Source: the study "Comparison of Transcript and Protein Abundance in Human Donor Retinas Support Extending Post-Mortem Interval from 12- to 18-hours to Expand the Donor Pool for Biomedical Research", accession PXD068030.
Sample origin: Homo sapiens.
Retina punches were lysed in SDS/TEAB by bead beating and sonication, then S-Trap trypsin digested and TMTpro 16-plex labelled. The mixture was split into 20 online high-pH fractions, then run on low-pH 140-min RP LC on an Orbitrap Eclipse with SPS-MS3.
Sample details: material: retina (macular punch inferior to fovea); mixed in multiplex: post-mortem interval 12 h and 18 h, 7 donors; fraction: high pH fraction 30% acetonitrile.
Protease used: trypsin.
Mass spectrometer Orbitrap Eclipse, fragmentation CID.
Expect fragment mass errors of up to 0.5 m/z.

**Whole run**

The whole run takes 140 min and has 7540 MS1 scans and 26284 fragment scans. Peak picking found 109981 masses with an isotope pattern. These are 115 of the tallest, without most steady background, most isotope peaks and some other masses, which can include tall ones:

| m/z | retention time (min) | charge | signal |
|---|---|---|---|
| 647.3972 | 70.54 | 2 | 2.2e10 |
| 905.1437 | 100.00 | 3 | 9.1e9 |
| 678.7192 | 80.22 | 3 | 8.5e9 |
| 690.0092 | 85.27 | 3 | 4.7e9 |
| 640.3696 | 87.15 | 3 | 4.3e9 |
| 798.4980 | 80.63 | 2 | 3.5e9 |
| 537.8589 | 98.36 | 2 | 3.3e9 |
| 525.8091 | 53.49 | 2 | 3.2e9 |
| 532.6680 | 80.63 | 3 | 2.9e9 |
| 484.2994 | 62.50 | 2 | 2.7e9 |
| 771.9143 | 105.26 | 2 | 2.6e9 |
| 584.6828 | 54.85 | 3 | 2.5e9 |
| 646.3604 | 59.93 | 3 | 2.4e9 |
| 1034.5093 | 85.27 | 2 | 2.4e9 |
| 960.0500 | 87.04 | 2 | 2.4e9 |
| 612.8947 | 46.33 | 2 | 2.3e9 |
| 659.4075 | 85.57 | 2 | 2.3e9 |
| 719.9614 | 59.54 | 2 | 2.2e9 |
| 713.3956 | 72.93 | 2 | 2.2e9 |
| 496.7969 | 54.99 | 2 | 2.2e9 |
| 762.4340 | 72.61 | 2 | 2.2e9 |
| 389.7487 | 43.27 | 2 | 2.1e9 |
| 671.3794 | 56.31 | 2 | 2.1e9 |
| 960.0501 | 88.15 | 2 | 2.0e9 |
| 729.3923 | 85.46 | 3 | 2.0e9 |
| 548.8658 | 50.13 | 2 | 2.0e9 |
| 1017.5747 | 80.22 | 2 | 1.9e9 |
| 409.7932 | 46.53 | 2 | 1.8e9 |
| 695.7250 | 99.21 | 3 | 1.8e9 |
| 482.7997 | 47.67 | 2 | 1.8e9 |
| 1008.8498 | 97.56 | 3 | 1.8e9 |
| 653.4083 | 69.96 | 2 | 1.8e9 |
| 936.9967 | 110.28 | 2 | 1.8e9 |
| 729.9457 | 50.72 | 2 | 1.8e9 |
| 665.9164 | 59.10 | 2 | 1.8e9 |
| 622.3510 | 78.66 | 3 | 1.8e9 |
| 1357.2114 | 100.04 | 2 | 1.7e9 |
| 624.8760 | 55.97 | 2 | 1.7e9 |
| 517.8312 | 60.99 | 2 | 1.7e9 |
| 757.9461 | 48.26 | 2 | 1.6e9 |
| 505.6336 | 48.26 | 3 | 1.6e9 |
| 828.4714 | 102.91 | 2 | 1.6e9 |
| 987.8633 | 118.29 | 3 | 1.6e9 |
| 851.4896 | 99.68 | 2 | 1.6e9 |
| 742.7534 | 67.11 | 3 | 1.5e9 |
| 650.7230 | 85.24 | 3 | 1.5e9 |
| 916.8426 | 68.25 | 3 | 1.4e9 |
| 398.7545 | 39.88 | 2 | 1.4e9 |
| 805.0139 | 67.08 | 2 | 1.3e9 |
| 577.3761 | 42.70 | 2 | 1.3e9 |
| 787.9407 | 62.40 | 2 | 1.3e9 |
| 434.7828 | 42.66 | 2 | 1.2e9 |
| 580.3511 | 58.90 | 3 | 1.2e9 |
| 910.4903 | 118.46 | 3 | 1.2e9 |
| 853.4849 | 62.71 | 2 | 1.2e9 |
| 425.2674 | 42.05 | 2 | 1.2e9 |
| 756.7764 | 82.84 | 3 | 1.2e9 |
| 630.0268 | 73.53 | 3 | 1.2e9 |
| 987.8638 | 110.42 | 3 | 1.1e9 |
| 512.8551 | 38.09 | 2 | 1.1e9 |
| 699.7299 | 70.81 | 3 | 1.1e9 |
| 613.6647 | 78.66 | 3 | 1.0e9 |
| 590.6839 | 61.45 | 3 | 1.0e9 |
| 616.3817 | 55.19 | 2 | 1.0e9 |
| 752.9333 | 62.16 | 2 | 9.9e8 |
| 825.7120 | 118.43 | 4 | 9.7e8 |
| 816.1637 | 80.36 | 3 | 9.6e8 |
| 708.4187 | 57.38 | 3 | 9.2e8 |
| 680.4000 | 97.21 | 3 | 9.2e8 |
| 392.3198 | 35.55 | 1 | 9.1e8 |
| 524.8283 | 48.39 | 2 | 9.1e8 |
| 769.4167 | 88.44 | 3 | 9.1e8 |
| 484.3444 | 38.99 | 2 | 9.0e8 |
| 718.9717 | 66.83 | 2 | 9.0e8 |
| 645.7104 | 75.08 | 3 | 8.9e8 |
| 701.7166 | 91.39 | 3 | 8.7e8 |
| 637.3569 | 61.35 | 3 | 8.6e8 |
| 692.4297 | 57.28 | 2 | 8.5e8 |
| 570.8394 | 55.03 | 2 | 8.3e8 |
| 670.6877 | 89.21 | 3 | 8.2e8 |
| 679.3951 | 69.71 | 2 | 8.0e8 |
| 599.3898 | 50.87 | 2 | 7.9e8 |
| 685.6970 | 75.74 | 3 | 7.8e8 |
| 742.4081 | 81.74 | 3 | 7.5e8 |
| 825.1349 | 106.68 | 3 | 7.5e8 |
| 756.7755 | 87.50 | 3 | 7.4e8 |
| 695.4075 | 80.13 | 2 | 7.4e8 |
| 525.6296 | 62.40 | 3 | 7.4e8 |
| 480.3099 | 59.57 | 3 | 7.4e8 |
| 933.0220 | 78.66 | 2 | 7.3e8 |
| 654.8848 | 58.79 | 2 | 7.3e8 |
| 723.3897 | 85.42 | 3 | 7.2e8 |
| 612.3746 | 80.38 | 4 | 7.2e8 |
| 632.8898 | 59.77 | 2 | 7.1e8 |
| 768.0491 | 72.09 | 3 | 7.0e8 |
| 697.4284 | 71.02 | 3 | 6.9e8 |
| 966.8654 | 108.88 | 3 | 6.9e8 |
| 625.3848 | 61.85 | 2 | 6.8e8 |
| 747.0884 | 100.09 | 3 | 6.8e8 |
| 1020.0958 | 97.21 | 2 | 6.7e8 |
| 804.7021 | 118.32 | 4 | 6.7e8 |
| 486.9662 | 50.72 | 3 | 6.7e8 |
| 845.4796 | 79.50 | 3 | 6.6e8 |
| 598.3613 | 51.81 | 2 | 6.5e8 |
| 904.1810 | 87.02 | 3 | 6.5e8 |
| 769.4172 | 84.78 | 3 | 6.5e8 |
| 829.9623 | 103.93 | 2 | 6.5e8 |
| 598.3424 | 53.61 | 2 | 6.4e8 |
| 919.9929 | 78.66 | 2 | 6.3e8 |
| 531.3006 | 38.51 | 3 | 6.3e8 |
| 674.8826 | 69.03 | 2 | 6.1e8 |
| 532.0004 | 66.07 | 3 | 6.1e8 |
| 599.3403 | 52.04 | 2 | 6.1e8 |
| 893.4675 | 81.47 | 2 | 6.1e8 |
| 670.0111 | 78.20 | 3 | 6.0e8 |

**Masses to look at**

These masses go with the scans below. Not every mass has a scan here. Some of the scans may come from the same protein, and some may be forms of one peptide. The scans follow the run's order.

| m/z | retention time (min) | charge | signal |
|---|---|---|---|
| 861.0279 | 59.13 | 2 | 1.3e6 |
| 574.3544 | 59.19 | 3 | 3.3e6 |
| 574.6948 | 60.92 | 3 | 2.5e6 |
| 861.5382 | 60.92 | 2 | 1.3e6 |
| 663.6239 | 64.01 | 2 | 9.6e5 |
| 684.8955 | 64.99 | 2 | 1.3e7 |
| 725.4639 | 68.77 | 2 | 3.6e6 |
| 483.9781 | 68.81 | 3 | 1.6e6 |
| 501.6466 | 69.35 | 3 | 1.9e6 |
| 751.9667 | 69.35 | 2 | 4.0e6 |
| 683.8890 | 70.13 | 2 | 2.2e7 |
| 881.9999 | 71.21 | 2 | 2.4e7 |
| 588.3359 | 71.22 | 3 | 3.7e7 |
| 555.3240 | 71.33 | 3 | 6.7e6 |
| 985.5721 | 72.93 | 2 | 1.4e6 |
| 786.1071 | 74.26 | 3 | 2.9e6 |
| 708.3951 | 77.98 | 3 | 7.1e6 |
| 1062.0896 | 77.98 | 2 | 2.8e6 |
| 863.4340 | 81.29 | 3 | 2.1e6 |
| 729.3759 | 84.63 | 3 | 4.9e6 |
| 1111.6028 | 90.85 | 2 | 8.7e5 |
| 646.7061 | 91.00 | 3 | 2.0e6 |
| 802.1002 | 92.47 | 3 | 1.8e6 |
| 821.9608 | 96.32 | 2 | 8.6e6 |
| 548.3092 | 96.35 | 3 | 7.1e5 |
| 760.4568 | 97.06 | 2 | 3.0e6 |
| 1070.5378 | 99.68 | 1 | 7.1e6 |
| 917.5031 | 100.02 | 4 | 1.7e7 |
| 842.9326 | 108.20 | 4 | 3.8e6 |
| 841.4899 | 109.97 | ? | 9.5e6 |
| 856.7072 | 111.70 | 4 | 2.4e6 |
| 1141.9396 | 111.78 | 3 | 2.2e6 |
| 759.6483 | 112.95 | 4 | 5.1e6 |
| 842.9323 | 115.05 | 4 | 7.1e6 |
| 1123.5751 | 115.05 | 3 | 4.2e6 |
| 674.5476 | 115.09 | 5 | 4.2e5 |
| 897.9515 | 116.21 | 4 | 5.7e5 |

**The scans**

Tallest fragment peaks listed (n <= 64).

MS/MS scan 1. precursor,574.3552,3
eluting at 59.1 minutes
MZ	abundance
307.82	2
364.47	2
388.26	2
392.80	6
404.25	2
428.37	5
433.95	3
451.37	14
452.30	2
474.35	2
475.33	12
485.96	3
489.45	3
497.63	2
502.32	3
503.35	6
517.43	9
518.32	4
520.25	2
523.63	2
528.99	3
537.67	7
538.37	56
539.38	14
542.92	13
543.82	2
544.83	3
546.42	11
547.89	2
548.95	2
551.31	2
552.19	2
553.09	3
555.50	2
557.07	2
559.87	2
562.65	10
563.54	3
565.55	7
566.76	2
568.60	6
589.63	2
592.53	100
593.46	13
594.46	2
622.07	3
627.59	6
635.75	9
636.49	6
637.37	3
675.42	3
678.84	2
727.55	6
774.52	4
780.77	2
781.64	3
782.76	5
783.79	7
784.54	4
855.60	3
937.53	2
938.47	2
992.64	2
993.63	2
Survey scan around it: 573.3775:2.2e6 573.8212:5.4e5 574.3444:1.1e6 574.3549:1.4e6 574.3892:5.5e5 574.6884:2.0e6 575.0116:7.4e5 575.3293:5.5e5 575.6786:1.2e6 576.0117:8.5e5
Identified fragments:
428.37 b5^2
433.95 y5^2
451.37 y1
452.30 y1+i
485.96 b6^2
517.43 b2
518.32 b2+i
538.37 y2
539.38 y2+i
542.92 b7^2
592.53 b8^2
635.75 b9^2
727.55 b4
855.60 b5
Proposed peptide: [TMTpro]-VLPIQDNVSK[TMTpro]
P(correct): 99%

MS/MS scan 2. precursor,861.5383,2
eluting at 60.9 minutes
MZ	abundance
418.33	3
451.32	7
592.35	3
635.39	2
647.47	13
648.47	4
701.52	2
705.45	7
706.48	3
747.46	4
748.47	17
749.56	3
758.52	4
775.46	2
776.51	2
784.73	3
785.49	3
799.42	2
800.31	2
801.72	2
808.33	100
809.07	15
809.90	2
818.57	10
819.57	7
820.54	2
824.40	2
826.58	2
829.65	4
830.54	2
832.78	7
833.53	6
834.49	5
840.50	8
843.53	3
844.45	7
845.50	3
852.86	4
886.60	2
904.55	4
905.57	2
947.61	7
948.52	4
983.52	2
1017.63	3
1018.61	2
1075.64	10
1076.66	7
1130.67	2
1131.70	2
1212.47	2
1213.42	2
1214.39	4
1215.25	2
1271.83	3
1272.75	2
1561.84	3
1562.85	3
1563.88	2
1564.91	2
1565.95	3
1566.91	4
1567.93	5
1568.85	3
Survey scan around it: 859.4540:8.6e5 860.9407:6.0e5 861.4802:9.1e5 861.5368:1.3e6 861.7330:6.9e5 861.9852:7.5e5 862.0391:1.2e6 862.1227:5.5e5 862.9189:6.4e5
Identified fragments:
592.35 b3
647.47 y3
648.47 y3+i
705.45 b4
706.48 b4+i
758.52 y4-NH3
775.46 y4
818.57 b5
886.60 y5-H2O
904.55 y5
905.57 y5+i
947.61 b6
948.52 b6+i
1017.63 y6
1018.61 y6+i
1075.64 b7
1076.66 b7+i
1130.67 y7
1131.70 y7+i
1271.83 b9
1272.75 b9+i
Proposed peptide: [TMTpro]-SSLLIEQPVK[TMTpro]
P(correct): 99%

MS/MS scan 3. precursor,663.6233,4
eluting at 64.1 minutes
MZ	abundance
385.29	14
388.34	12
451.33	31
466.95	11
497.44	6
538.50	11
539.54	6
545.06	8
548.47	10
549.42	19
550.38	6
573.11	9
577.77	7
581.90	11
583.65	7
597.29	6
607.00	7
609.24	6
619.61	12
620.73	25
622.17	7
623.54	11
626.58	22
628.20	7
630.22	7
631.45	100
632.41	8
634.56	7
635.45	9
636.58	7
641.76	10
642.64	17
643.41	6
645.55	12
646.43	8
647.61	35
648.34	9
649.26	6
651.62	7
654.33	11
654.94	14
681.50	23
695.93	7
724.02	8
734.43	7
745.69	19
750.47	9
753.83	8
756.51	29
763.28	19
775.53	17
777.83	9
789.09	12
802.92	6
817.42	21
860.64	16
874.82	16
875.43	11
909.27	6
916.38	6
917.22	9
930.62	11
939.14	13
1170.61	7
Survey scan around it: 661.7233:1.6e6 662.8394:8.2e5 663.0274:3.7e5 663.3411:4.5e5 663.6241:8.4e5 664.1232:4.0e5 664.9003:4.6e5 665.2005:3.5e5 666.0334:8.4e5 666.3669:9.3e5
Identified fragments:
385.29 y3
466.95 y5^2
549.42 b2
550.38 b2+i
626.58 y14^3
634.56 a3
681.50 y9^2
745.69 y10^2
753.83 b11^2
775.53 b4
789.09 y11^2
817.42 y12^2 or y4
860.64 b13^2
939.14 y14^2
Proposed peptide: [TMTpro]-MILIQDGSQN[Deamidated]TNVDK[TMTpro]PLR
P(correct): 80%
Alternative assignments: [TMTpro]-MILIQDGSQ[Deamidated]NTNVDK[TMTpro]PLR (10%); [TMTpro]-MILIQDGSQNTN[Deamidated]VDK[TMTpro]PLR (5%)
Too few site-determining ions to place the modification firmly.

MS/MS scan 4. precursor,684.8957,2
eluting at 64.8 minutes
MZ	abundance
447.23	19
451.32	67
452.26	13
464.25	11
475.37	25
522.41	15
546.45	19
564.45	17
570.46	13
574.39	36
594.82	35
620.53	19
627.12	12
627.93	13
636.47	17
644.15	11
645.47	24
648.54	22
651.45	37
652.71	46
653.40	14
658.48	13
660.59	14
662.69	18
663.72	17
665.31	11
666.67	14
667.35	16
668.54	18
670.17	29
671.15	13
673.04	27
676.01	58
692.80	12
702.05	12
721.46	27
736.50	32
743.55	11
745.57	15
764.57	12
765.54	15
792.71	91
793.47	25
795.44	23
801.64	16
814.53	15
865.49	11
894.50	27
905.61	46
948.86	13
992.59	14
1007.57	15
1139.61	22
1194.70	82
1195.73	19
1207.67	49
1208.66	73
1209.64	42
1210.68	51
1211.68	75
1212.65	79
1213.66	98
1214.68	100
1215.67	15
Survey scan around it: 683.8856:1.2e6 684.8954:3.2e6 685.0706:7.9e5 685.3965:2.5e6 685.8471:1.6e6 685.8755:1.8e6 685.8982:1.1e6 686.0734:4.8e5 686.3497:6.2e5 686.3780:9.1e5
Identified fragments:
447.23 y4-NH3 or a2
464.25 y4
475.37 b2
546.45 a3
574.39 b3
676.01 p-H2O^2
721.46 b4
764.57 a5
795.44 y7
894.50 y8
905.61 b6
992.59 b7
1007.57 y9
1194.70 b9
1195.73 b9+i
Proposed peptide: [TMTpro]-GLVFAISSDR
P(correct): 99%

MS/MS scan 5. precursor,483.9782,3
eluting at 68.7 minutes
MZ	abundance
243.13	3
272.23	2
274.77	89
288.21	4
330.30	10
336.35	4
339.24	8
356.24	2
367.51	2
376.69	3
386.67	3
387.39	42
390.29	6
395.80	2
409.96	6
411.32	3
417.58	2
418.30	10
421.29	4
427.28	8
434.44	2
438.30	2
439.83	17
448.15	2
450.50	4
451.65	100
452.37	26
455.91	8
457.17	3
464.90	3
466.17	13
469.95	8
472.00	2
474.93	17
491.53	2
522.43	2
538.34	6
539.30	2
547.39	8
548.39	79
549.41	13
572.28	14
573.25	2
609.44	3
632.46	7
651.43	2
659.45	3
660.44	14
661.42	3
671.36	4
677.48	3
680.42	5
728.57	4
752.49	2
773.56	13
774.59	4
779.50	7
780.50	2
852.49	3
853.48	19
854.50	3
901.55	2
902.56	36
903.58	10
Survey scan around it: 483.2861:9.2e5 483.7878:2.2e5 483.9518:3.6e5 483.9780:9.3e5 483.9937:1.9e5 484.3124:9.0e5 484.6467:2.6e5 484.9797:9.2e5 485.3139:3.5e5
Identified fragments:
274.77 y2^2
339.24 y3^2
387.39 b4^2
390.29 a1
395.80 y4^2
418.30 b1
451.65 b5^2
547.39 b2
548.39 y2
549.41 y2+i
632.46 a3
659.45 y3-H2O
660.44 b3
661.42 b3+i
677.48 y3
773.56 b4
774.59 b4+i
902.56 b5
Proposed peptide: [TMTpro]-LELLEPK[TMTpro]
P(correct): 99%

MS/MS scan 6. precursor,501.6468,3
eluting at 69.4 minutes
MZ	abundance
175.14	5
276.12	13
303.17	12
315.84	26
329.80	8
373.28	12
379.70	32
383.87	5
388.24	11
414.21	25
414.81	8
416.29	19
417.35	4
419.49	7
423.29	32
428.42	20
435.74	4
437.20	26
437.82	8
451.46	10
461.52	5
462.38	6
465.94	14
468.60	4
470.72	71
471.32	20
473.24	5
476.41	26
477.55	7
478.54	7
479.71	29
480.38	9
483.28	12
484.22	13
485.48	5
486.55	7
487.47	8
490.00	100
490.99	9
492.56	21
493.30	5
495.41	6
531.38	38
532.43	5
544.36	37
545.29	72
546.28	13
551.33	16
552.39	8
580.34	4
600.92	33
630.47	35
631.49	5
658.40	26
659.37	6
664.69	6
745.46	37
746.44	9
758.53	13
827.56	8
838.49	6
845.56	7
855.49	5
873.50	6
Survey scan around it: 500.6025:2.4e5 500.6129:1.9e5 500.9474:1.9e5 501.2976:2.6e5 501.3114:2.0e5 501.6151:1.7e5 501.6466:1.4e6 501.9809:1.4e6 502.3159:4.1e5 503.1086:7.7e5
Identified fragments:
175.14 y1
303.17 y2
329.80 y5^2
373.28 y6^2
416.29 y3
417.35 y3+i
423.29 b5^2
428.42 y7-H2O^2
437.20 y7^2
479.71 b6^2
531.38 b2
532.43 b2+i
544.36 b7^2
545.29 y4
546.28 y4+i
600.92 b8^2
630.47 b3
631.49 b3+i
658.40 y5
659.37 y5+i
745.46 y6
746.44 y6+i
758.53 b4
827.56 b5-H2O
845.56 b5
855.49 y7-H2O
873.50 y7
Proposed peptide: [TMTpro]-LLVQSIELQR
P(correct): 99%

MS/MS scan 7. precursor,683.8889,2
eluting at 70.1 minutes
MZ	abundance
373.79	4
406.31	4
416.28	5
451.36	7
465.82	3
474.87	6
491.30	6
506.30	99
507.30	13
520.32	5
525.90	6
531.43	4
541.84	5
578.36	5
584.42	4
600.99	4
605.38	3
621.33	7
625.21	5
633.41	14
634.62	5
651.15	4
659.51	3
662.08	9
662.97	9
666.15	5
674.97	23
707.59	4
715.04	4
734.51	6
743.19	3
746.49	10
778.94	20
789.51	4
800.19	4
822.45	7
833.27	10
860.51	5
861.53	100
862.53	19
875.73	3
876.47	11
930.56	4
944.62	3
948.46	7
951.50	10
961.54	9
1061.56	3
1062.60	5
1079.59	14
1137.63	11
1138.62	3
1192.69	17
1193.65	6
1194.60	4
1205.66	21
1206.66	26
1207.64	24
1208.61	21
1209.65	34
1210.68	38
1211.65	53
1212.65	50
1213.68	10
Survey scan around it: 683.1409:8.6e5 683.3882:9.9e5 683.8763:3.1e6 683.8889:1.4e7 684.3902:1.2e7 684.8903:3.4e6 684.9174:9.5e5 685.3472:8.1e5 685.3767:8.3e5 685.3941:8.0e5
Identified fragments:
406.31 b1
506.30 y4
507.30 y4+i
520.32 b2
605.38 a3
621.33 y5
633.41 b3
674.97 p-H2O^2
734.51 y6
746.49 b4
861.53 b5
862.53 b5+i
930.56 b6-H2O
948.46 b6
961.54 y8
1061.56 b7-H2O
1062.60 b7-NH3
1079.59 b7
1192.69 b8
1193.65 b8+i
Proposed peptide: [TMTpro]-TNIIDSMLR
P(correct): 99%

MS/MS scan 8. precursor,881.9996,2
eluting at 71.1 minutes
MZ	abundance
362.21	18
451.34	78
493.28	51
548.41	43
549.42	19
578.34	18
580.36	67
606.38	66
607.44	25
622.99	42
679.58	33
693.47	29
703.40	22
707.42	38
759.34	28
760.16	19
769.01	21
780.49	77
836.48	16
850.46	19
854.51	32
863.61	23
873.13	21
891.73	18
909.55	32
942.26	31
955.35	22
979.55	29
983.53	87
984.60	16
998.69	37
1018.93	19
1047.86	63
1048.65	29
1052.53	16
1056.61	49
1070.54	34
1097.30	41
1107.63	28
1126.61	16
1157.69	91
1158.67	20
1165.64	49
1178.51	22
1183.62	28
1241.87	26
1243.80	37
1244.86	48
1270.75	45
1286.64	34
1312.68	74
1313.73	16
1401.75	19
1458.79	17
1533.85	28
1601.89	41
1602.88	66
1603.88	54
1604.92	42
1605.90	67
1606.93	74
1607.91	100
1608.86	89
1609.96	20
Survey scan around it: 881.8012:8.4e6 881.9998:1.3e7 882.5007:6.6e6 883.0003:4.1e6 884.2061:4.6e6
Identified fragments:
362.21 b1
451.34 y1
493.28 b2
578.34 a3
580.36 y2
606.38 b3
607.44 b3+i
693.47 y3
707.42 b4
780.49 y4
836.48 b5-H2O
854.51 b5
873.13 p-H2O^2
909.55 y5
983.53 b6
984.60 b6+i
1052.53 b7-H2O
1056.61 y6
1070.54 b7
1157.69 y7
1158.67 y7+i
1165.64 b8-H2O
1183.62 b8
1270.75 y8
1312.68 b9
1313.73 b9+i
1401.75 y9
Proposed peptide: [TMTpro]-GMITFESIEK[TMTpro]
P(correct): 99%

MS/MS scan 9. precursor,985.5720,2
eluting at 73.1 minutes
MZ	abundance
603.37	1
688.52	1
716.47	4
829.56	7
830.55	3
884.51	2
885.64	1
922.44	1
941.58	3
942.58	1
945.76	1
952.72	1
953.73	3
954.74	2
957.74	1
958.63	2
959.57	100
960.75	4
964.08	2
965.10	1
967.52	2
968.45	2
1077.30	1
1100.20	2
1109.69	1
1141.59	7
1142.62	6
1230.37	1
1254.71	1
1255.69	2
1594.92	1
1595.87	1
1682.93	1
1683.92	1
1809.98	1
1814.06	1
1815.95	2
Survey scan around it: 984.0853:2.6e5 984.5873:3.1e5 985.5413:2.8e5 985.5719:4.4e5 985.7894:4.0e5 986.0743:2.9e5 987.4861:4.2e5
Identified fragments:
716.47 b4
829.56 b5
830.55 b5+i
1141.59 y10
1142.62 y10+i
1682.93 b13
1683.92 b13+i
Proposed peptide: [TMTpro]-ALNLLPANTQINDIR
P(correct): 90%

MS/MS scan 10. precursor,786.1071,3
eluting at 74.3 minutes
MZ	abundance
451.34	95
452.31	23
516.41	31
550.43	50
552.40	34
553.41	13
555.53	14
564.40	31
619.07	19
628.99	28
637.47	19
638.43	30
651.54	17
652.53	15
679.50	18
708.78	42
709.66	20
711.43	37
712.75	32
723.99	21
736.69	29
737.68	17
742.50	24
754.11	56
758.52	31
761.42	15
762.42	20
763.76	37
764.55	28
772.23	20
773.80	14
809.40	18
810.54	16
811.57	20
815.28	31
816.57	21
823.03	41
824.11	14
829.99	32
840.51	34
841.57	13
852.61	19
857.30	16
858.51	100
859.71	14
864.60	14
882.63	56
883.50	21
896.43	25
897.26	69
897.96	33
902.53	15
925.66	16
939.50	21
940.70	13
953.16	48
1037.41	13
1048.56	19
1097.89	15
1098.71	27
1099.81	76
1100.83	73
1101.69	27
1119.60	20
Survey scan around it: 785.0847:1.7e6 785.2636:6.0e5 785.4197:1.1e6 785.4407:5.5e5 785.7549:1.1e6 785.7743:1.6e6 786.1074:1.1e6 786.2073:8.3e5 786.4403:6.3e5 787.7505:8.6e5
Identified fragments:
451.34 y1
452.31 y1+i
550.43 y6^2
564.40 y2
619.07 y7^2
628.99 b9^2
638.43 b3
708.78 b10^2
711.43 y3
758.52 b11^2
823.03 b12^2
840.51 y4
841.57 y4+i
896.43 b13^2
939.50 y5
953.16 b14^2
1048.56 b7
1099.81 y6
1119.60 b8
Proposed peptide: [TMTpro]-YAVPALEAHC[Carbamidomethyl]VEFLK[TMTpro] isolated at M+1
P(correct): 99%

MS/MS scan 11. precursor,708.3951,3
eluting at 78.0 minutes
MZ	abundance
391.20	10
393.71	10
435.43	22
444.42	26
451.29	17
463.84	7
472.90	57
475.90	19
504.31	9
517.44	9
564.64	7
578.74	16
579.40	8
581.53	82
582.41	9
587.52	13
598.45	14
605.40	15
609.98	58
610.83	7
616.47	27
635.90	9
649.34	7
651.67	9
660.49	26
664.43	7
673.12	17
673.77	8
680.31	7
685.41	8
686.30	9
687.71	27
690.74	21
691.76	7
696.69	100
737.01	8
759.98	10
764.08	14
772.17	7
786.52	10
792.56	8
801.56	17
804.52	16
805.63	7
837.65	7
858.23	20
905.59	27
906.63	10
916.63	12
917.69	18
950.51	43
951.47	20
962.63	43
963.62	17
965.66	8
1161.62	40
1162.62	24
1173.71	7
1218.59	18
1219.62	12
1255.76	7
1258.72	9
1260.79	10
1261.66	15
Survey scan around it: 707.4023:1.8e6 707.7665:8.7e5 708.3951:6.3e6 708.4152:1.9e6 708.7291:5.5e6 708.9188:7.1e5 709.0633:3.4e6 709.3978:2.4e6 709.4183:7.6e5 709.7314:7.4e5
Identified fragments:
391.20 y3
475.90 y8^2
504.31 y4
517.44 b2
581.53 y10^2
587.52 b9^2
598.45 b3-H2O
605.40 y5
609.98 y11^2
616.47 b3
635.90 b10^2
660.49 y12^2
685.41 b4-H2O
759.98 b12^2
786.52 b5-H2O
801.56 b13-H2O^2
804.52 b5
805.63 b5+i
858.23 b14-H2O^2
905.59 b6
906.63 b6+i
917.69 b15^2
950.51 y8
951.47 y8+i
962.63 b7
963.62 b7+i
1161.62 y10
1162.62 y10+i
1173.71 b9
1218.59 y11
1219.62 y11+i
Proposed peptide: [TMTpro]-VIVSTTGPNPFTTLTDR
P(correct): 99%

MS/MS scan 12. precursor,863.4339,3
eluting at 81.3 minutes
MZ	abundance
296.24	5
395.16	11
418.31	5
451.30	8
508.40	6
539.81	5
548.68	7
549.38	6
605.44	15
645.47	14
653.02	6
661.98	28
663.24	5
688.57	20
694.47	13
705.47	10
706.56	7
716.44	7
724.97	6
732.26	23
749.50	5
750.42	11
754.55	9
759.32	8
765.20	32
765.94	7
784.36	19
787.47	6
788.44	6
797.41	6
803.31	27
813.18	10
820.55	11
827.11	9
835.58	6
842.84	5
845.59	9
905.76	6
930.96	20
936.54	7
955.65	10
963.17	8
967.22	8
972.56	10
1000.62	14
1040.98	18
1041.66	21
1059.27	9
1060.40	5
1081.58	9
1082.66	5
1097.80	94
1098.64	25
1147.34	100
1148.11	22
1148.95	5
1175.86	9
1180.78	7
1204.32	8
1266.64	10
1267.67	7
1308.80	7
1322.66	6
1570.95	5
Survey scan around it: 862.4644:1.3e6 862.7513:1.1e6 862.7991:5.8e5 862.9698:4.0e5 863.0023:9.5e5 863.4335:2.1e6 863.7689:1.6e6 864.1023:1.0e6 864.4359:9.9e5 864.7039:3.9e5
Identified fragments: no assignments
Proposed peptide: unassigned

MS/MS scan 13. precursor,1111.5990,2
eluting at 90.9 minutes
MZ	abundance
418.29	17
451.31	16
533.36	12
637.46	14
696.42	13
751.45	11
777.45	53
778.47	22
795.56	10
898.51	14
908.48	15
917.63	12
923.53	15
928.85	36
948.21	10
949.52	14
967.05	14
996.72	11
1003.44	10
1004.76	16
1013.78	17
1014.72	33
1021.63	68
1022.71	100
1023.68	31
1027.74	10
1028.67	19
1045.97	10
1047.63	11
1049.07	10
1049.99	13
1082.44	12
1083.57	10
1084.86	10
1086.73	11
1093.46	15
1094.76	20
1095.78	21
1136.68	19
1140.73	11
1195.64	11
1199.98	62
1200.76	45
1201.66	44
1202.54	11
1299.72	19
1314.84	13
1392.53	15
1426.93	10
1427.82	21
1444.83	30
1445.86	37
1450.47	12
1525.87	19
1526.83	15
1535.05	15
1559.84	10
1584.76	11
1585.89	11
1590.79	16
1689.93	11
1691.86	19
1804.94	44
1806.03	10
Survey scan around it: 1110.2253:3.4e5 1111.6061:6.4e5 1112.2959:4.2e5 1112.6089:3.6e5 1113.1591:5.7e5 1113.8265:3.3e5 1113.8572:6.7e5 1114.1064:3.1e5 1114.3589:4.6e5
Identified fragments:
418.29 b1
777.45 b4-H2O
778.47 b4-H2O+i
795.56 b4
908.48 y8
923.53 b5
1021.63 y9
1086.73 b6
1136.68 y10
1299.72 y11
1314.84 b8
1427.82 y12
1590.79 y13
1691.86 y14
1804.94 y15
1806.03 b13
Proposed peptide: [TMTpro]-ILTYQYDLGYGTLLER
P(correct): 90%

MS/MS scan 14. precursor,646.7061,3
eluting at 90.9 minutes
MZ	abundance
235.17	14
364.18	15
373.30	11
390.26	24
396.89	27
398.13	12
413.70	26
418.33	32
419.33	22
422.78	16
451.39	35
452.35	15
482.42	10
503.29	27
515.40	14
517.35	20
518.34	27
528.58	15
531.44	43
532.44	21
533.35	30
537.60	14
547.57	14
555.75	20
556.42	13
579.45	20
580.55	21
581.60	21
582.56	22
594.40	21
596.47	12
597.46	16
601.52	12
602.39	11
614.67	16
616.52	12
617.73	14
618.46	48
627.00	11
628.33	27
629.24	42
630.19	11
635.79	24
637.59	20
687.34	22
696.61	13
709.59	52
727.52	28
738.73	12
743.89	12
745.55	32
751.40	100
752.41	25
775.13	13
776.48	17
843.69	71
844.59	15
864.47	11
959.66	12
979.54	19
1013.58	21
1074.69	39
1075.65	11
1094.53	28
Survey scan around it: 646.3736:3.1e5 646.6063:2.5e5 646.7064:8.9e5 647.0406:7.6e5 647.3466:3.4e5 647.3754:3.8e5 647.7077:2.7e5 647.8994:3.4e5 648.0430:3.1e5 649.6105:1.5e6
Identified fragments:
235.17 y2-H2O
390.26 y3
418.33 b1
503.29 y4
531.44 b2
594.40 b8^2
597.46 y10^2
616.52 a3
709.59 b10-H2O^2
727.52 b4-H2O
745.55 b4
751.40 y6
752.41 y6+i
775.13 b11^2
843.69 b12^2
864.47 y7
959.66 b6
979.54 y8
1074.69 b7
1075.65 b7+i
1094.53 y9
Proposed peptide: [TMTpro]-IILTVDDITFLHPH
P(correct): 99%

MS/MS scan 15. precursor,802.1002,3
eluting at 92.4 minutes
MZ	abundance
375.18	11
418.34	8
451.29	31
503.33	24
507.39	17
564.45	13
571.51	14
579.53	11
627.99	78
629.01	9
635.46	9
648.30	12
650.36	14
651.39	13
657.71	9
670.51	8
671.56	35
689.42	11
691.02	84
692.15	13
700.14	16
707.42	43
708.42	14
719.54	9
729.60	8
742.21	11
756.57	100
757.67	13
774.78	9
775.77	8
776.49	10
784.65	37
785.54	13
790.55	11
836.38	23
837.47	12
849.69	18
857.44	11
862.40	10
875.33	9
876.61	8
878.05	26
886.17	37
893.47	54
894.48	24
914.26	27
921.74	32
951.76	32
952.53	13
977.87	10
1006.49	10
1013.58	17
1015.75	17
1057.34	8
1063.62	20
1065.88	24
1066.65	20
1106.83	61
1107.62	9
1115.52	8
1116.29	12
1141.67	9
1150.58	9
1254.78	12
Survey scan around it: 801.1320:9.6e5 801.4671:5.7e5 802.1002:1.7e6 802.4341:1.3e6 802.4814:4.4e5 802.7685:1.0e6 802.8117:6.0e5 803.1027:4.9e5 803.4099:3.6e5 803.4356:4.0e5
Identified fragments:
375.18 y3
418.34 b1
503.33 y4
627.99 b8^2
650.36 y5
671.56 b9^2
689.42 y6-H2O
691.02 b10-H2O^2
700.14 b10^2
707.42 y6
708.42 y6+i
756.57 b11^2
836.38 y7
837.47 y7+i
849.69 b13^2
878.05 b14^2
893.47 y8
894.48 y8+i
951.76 b15^2
1006.49 y9
1013.58 b6
1015.75 b16^2
1063.62 y10
1106.83 b18-H2O^2
1115.52 b18^2
1141.67 b7
1150.58 y11
1254.78 b8
Proposed peptide: [TMTpro]-IYFGEVQLSGLGEGFQTVR
P(correct): 99%

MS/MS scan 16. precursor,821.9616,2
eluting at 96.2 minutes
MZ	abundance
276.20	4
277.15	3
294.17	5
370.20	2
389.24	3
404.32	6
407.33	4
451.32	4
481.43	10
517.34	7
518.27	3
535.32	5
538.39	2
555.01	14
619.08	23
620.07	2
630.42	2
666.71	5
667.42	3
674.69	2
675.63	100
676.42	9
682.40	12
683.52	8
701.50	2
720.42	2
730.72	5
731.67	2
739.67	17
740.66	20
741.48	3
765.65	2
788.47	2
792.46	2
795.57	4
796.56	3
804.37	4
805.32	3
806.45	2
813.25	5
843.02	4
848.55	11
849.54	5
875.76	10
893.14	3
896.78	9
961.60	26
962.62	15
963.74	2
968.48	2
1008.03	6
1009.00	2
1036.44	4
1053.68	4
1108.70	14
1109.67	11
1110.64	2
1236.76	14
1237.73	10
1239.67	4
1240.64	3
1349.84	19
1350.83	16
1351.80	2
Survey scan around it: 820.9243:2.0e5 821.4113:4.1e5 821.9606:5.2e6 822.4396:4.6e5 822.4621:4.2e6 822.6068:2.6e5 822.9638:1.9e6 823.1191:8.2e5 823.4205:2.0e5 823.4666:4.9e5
Identified fragments:
276.20 y2-H2O
294.17 y2
389.24 y3-H2O
404.32 b1
407.33 y3
517.34 y4-H2O
535.32 y4
682.40 y5
720.42 b4
795.57 y6
848.55 b5
849.54 b5+i
961.60 b6
962.62 b6+i
1108.70 b7
1109.67 b7+i
1236.76 b8
1237.73 b8+i
1239.67 y10
1240.64 y10+i
1349.84 b9
1350.83 b9+i
Proposed peptide: [TMTpro]-VTNTQIFQLQF
P(correct): 99%

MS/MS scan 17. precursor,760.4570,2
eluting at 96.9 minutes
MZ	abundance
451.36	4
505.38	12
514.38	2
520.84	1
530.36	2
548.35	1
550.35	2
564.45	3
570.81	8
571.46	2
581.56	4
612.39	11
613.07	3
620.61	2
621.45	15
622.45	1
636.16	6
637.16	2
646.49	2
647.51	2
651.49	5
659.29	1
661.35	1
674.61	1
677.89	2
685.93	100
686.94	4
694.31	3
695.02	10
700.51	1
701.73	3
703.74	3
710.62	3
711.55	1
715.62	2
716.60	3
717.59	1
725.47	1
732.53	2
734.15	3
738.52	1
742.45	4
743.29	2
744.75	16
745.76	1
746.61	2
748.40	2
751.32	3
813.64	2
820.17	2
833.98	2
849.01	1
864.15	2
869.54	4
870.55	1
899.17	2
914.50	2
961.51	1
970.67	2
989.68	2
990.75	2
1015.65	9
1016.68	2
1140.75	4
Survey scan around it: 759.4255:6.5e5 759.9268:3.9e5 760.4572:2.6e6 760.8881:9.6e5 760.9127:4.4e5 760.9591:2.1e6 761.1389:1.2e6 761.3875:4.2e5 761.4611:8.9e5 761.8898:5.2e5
Identified fragments:
505.38 b2
651.49 y6
742.45 a5
869.54 b6
870.55 b6+i
970.67 b7
1015.65 y10
1016.68 y10+i
1140.75 b9
Proposed peptide: [TMTpro]-TVPPAVTGITFL
P(correct): 75%

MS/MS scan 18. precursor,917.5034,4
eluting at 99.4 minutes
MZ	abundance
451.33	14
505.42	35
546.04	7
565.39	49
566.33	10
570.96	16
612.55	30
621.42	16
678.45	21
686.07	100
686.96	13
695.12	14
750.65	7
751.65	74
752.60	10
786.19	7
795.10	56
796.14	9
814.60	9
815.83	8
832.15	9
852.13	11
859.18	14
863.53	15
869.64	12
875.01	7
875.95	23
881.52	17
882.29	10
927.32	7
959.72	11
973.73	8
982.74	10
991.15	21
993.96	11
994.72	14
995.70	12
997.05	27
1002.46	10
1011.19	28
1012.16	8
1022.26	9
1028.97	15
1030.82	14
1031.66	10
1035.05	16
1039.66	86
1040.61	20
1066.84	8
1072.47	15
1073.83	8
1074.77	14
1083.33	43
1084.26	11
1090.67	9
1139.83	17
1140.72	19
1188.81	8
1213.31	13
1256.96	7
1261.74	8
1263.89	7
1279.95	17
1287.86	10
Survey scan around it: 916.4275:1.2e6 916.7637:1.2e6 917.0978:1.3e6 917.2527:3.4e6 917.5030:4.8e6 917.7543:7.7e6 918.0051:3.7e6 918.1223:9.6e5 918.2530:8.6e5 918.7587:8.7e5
Identified fragments:
451.33 y1
505.42 b2
546.04 y7^2
565.39 y2
566.33 y2+i
678.45 y3
751.65 b12^2
795.10 b13^2
852.13 b15^2
863.53 y5
869.64 b6
875.01 y13^2
959.72 b17^2
982.74 y15^2
1011.19 y16^2
1039.66 y17^2
1083.33 y18^2
1090.67 y7
1139.83 y19^2
1140.72 b9
1188.81 b21^2
1213.31 y20^2
1263.89 y21^2
Proposed peptide: [TMTpro]-TVPPAVTGITFLSGGQSEEEASINLNAINK[TMTpro] isolated at M+1
P(correct): 90%

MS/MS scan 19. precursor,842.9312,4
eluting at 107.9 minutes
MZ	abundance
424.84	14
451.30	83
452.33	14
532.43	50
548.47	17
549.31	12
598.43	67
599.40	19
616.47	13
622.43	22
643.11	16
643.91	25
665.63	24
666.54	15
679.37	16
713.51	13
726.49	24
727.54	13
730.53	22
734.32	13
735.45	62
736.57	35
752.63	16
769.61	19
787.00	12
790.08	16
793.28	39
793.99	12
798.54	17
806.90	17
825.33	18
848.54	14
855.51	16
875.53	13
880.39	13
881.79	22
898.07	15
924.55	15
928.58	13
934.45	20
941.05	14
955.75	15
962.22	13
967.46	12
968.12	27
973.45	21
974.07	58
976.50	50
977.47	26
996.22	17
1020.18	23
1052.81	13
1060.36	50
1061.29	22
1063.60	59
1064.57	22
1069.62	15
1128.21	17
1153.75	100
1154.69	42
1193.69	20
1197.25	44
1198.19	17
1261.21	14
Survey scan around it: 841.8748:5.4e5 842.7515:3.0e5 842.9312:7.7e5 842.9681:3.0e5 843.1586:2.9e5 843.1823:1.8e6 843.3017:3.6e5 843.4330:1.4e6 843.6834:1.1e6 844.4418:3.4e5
Identified fragments:
451.30 y1
452.33 y1+i
532.43 b7^2
598.43 y2
599.40 y2+i
622.43 b3 or y7^2
726.49 y3
727.54 y3+i
730.53 y9^2
735.45 b4
736.57 b4+i
787.00 y10^2
848.54 b5
855.51 y4
955.75 b14^2
976.50 b6
977.47 b6+i
996.22 y13^2
1020.18 b15^2
1063.60 b7 or b16^2
1069.62 y14^2
1128.21 b17-H2O^2
1153.75 y16^2
1193.69 b18^2
1197.25 y17^2
1261.21 y18^2
Proposed peptide: [TMTpro]-VSMILQSPAFC[Carbamidomethyl]EELESM[Oxidation]IQEQFK[TMTpro]
P(correct): 99%

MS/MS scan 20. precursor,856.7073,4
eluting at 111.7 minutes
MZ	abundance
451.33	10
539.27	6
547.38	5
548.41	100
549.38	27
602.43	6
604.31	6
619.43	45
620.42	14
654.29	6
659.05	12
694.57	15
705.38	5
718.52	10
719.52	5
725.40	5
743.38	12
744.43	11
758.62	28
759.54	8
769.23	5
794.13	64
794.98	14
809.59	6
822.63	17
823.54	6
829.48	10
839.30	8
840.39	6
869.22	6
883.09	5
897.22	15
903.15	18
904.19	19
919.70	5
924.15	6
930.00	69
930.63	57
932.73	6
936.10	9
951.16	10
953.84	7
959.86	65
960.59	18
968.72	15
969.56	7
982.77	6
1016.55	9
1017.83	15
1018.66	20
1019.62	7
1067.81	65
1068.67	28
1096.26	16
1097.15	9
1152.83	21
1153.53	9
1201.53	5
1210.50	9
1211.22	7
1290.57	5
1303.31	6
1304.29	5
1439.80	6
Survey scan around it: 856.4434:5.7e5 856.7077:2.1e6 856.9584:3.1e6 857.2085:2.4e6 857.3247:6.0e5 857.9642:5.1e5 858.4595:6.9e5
Identified fragments:
451.33 y1
548.41 y2
549.38 y2+i
619.43 y3
620.42 y3+i
659.05 b9^2
694.57 b10^2
718.52 y4
719.52 y4+i
743.38 b4-H2O
758.62 b11^2
794.13 b12^2
809.59 y12^2
822.63 b13^2
904.19 b14^2
919.70 y14^2
968.72 b15^2
1017.83 b16^2
1067.81 b17^2
1096.26 b18^2
1152.83 b19^2
1210.50 b20^2
1290.57 y9
1303.31 b21^2
Proposed peptide: [TMTpro]-DGHFALEELAQAGYEVVGLDWTVAPK[TMTpro]
P(correct): 99%

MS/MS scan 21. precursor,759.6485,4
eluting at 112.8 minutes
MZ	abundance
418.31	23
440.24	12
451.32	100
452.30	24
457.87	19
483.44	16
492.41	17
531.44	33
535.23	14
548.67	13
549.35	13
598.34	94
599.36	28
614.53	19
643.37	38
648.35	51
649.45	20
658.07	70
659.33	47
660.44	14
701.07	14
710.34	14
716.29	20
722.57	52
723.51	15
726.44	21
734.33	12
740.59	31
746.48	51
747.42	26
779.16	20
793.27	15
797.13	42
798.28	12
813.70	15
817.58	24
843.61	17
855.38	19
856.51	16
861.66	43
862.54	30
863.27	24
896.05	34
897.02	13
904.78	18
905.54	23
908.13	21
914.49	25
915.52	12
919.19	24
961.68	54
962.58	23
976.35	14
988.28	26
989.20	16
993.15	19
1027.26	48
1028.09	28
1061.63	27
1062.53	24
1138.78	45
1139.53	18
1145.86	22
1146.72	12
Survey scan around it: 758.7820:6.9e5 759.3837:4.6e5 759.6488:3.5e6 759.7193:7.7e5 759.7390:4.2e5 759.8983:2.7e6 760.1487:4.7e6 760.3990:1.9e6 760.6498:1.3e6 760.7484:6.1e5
Compared with scan 19, the neutral mass is about 333.13 Da lighter. Recurring here: scan 19's y1, y2, y3 and y4. Shifted by that mass, divided by the ion's charge: that scan's b18^2 to 1027.26 (b15^2 here).
Identified fragments:
418.31 b1
451.32 y1
452.30 y1+i
492.41 y5^2
531.44 b2
598.34 y2
599.36 y2+i
614.53 y7^2
658.07 y8^2
659.33 b3
660.44 b3+i
722.57 y9^2
726.44 y3
740.59 b10^2
746.48 b4
747.42 b4+i
779.16 y10^2
797.13 b11^2
843.61 y11^2 or b5
855.38 y4
861.66 b12^2
896.05 b13-H2O^2
908.13 y12^2
914.49 b6
915.52 b6+i
961.68 b14-H2O^2
988.28 y13^2
1027.26 b15^2
1061.63 b7 or y14^2
Proposed peptide: [TMTpro]-ILQSPAFC[Carbamidomethyl]EELESMIQEQFK[TMTpro]
P(correct): 99%

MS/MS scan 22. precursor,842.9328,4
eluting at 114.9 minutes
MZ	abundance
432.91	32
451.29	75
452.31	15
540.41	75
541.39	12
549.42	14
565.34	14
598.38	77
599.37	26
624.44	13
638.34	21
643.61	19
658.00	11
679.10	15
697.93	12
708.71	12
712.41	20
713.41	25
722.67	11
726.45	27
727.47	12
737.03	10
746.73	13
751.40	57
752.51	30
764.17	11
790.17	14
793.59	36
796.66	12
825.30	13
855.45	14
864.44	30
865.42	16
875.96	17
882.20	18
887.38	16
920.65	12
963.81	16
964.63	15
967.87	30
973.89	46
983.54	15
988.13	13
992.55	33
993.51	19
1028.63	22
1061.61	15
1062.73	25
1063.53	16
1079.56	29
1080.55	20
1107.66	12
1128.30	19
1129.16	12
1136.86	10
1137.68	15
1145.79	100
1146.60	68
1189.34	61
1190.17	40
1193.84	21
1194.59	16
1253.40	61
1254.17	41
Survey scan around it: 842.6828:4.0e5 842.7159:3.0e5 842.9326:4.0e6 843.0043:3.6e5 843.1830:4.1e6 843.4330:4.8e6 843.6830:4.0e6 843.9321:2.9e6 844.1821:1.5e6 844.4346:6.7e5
Same precursor as scan 19, but 7 min later. A modification may sit on another residue here, which would move the fragments between the two sites. Shared peaks include that scan's b18^2, y1, y2, y3 and y4.
Identified fragments:
451.29 y1
452.31 y1+i
598.38 y2
599.37 y2+i
638.34 b3
658.00 y8^2
726.45 y3
727.47 y3+i
751.40 b4
752.51 b4+i
855.45 y4
864.44 b5
865.42 b5+i
963.81 b14^2
983.54 y5
988.13 y13^2
992.55 b6
993.51 b6+i
1061.61 y14^2 or b7-H2O
1079.56 b7
1080.55 b7+i
1145.79 y16^2
1189.34 y17^2
1193.84 b18^2
1253.40 y18^2
Proposed peptide: [TMTpro]-VSM[Oxidation]ILQSPAFC[Carbamidomethyl]EELESMIQEQFK[TMTpro]
P(correct): 99%

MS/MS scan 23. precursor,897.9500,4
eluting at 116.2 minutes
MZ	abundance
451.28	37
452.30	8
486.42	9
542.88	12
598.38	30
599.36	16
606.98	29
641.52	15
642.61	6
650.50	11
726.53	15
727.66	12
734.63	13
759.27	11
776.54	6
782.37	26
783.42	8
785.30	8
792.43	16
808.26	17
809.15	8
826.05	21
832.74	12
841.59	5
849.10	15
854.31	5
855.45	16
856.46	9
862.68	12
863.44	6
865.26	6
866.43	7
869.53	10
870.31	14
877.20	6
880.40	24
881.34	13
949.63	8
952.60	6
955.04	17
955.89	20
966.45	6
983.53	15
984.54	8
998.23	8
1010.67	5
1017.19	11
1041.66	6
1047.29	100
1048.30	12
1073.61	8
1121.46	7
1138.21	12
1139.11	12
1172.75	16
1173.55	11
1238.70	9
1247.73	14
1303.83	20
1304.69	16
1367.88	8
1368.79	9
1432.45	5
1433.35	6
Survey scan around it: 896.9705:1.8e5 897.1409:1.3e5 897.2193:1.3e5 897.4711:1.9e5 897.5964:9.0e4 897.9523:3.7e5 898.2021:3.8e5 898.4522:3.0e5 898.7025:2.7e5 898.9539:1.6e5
Against scan 21, the neutral mass is about 553.21 Da heavier. The peaks in common include that scan's y1, y2, y3 and y4. Moved by the same mass, divided by the ion's charge: scan 21's b10^2 to 1017.19 (b14^2 here), b11^2 to 1073.61 (b15^2 here), b12^2 to 1138.21 (b16^2 here), b15^2 to 1303.83 (b19^2 here).
Identified fragments:
451.28 y1
452.30 y1+i
486.42 b5^2
542.88 b6^2
598.38 y2
599.36 y2+i
606.98 b7^2
650.50 b8^2
726.53 y3
734.63 b10^2
855.45 y4
856.46 y4+i
952.60 b13^2
966.45 y5-NH3
983.53 y5
984.54 y5+i
1017.19 b14^2
1073.61 b15^2
1138.21 b16^2
1172.75 b17-H2O^2
1303.83 b19^2
1367.88 b20^2
1432.45 b21^2
Proposed peptide: [TMTpro]-RVS[Phospho]MILQSPAFC[Carbamidomethyl]EELESMIQEQFK[TMTpro]
P(correct): 55%
Alternative assignments: [TMTpro]-RVSMILQS[Phospho]PAFC[Carbamidomethyl]EELESMIQEQFK[TMTpro] (35%)
Too few site-determining ions to place the modification firmly.

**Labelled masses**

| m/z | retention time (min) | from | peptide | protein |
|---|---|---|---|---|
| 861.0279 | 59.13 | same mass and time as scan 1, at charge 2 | [TMTpro]-VLPIQDNVSK[TMTpro] | FAM114A2 |
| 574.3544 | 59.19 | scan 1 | [TMTpro]-VLPIQDNVSK[TMTpro] | FAM114A2 |
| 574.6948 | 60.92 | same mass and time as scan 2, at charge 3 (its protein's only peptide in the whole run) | [TMTpro]-SSLLIEQPVK[TMTpro] | PHC3 (rests on one peptide) |
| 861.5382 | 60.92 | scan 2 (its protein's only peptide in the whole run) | [TMTpro]-SSLLIEQPVK[TMTpro] | PHC3 (rests on one peptide) |
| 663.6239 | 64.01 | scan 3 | [TMTpro]-MILIQDGSQN[Deamidated]TNVDK[TMTpro]PLR (site uncertain) | KHSRP |
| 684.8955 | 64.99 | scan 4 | [TMTpro]-GLVFAISSDR | DCLK2 |
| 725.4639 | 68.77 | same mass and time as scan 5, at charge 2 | [TMTpro]-LELLEPK[TMTpro] | VPS39 |
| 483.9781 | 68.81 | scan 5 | [TMTpro]-LELLEPK[TMTpro] | VPS39 |
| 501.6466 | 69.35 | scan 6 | [TMTpro]-LLVQSIELQR | VPS39 |
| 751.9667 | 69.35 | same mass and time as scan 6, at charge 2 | [TMTpro]-LLVQSIELQR | VPS39 |
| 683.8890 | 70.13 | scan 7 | [TMTpro]-TNIIDSMLR | GUCY2D (or a close relative) |
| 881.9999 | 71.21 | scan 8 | [TMTpro]-GMITFESIEK[TMTpro] | PLGRKT |
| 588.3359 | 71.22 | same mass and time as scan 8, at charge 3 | [TMTpro]-GMITFESIEK[TMTpro] | PLGRKT |
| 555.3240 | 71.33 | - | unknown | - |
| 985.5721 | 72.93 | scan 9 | [TMTpro]-ALNLLPANTQINDIR | VPS39 |
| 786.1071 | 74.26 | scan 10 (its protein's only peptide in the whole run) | [TMTpro]-YAVPALEAHC[Carbamidomethyl]VEFLK[TMTpro] isolated at M+1 | BTBD2 (rests on one peptide) |
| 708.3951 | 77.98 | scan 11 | [TMTpro]-VIVSTTGPNPFTTLTDR | ADD1 |
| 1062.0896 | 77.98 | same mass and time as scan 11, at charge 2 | [TMTpro]-VIVSTTGPNPFTTLTDR | ADD1 |
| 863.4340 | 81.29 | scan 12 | unknown | - |
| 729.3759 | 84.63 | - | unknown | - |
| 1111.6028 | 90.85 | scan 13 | [TMTpro]-ILTYQYDLGYGTLLER | PLGRKT |
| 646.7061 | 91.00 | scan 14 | [TMTpro]-IILTVDDITFLHPH | GUCY2D |
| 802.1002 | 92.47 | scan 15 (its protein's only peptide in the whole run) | [TMTpro]-IYFGEVQLSGLGEGFQTVR | ATG13 (rests on one peptide) |
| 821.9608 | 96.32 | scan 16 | [TMTpro]-VTNTQIFQLQF | DNAJC6 |
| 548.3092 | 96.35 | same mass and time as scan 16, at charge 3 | [TMTpro]-VTNTQIFQLQF | DNAJC6 |
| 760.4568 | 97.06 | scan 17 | [TMTpro]-TVPPAVTGITFL (uncertain) | ALDOA, if the peptide is right |
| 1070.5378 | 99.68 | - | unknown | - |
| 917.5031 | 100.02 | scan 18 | [TMTpro]-TVPPAVTGITFLSGGQSEEEASINLNAINK[TMTpro] isolated at M+1 | ALDOA |
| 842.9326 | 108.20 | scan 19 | [TMTpro]-VSMILQSPAFC[Carbamidomethyl]EELESM[Oxidation]IQEQFK[TMTpro] | ADD1 |
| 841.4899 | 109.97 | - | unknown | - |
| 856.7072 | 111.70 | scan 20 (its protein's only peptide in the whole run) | [TMTpro]-DGHFALEELAQAGYEVVGLDWTVAPK[TMTpro] | UROD (rests on one peptide) |
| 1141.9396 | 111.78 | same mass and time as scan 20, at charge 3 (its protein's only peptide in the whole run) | [TMTpro]-DGHFALEELAQAGYEVVGLDWTVAPK[TMTpro] | UROD (rests on one peptide) |
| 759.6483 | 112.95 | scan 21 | [TMTpro]-ILQSPAFC[Carbamidomethyl]EELESMIQEQFK[TMTpro] | ADD1 |
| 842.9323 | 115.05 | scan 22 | [TMTpro]-VSM[Oxidation]ILQSPAFC[Carbamidomethyl]EELESMIQEQFK[TMTpro] | ADD1 |
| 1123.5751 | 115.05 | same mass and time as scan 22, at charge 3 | [TMTpro]-VSM[Oxidation]ILQSPAFC[Carbamidomethyl]EELESMIQEQFK[TMTpro] | ADD1 |
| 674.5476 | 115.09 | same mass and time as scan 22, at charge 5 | [TMTpro]-VSM[Oxidation]ILQSPAFC[Carbamidomethyl]EELESMIQEQFK[TMTpro] | ADD1 |
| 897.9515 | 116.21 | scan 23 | [TMTpro]-RVS[Phospho]MILQSPAFC[Carbamidomethyl]EELESMIQEQFK[TMTpro] (site uncertain) | ADD1 |

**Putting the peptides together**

- Scans 5, 6 and 9: 3 peptides of Vam6/Vps39-like protein (VPS39, Q96JC1). These scans cover residues 274-283, 759-765 and 787-801 of its 886 residues.
- Scans 7 and 14: 2 peptides of Retinal guanylyl cyclase 1 (GUCY2D, Q02846). These scans cover residues 503-516 and 814-822 of its 1103 residues. 1 of the peptides could also come from a close relative.
- Scans 8 and 13: 2 peptides of Plasminogen receptor (KT) (PLGRKT, Q9HBL7). These scans cover residues 90-105 and 126-135 of its 147 residues.
- Scans 11, 19, 21, 22 and 23: 4 peptides of Alpha-adducin (ADD1, P35611). These scans cover residues 57-80 and 554-570 of its 737 residues.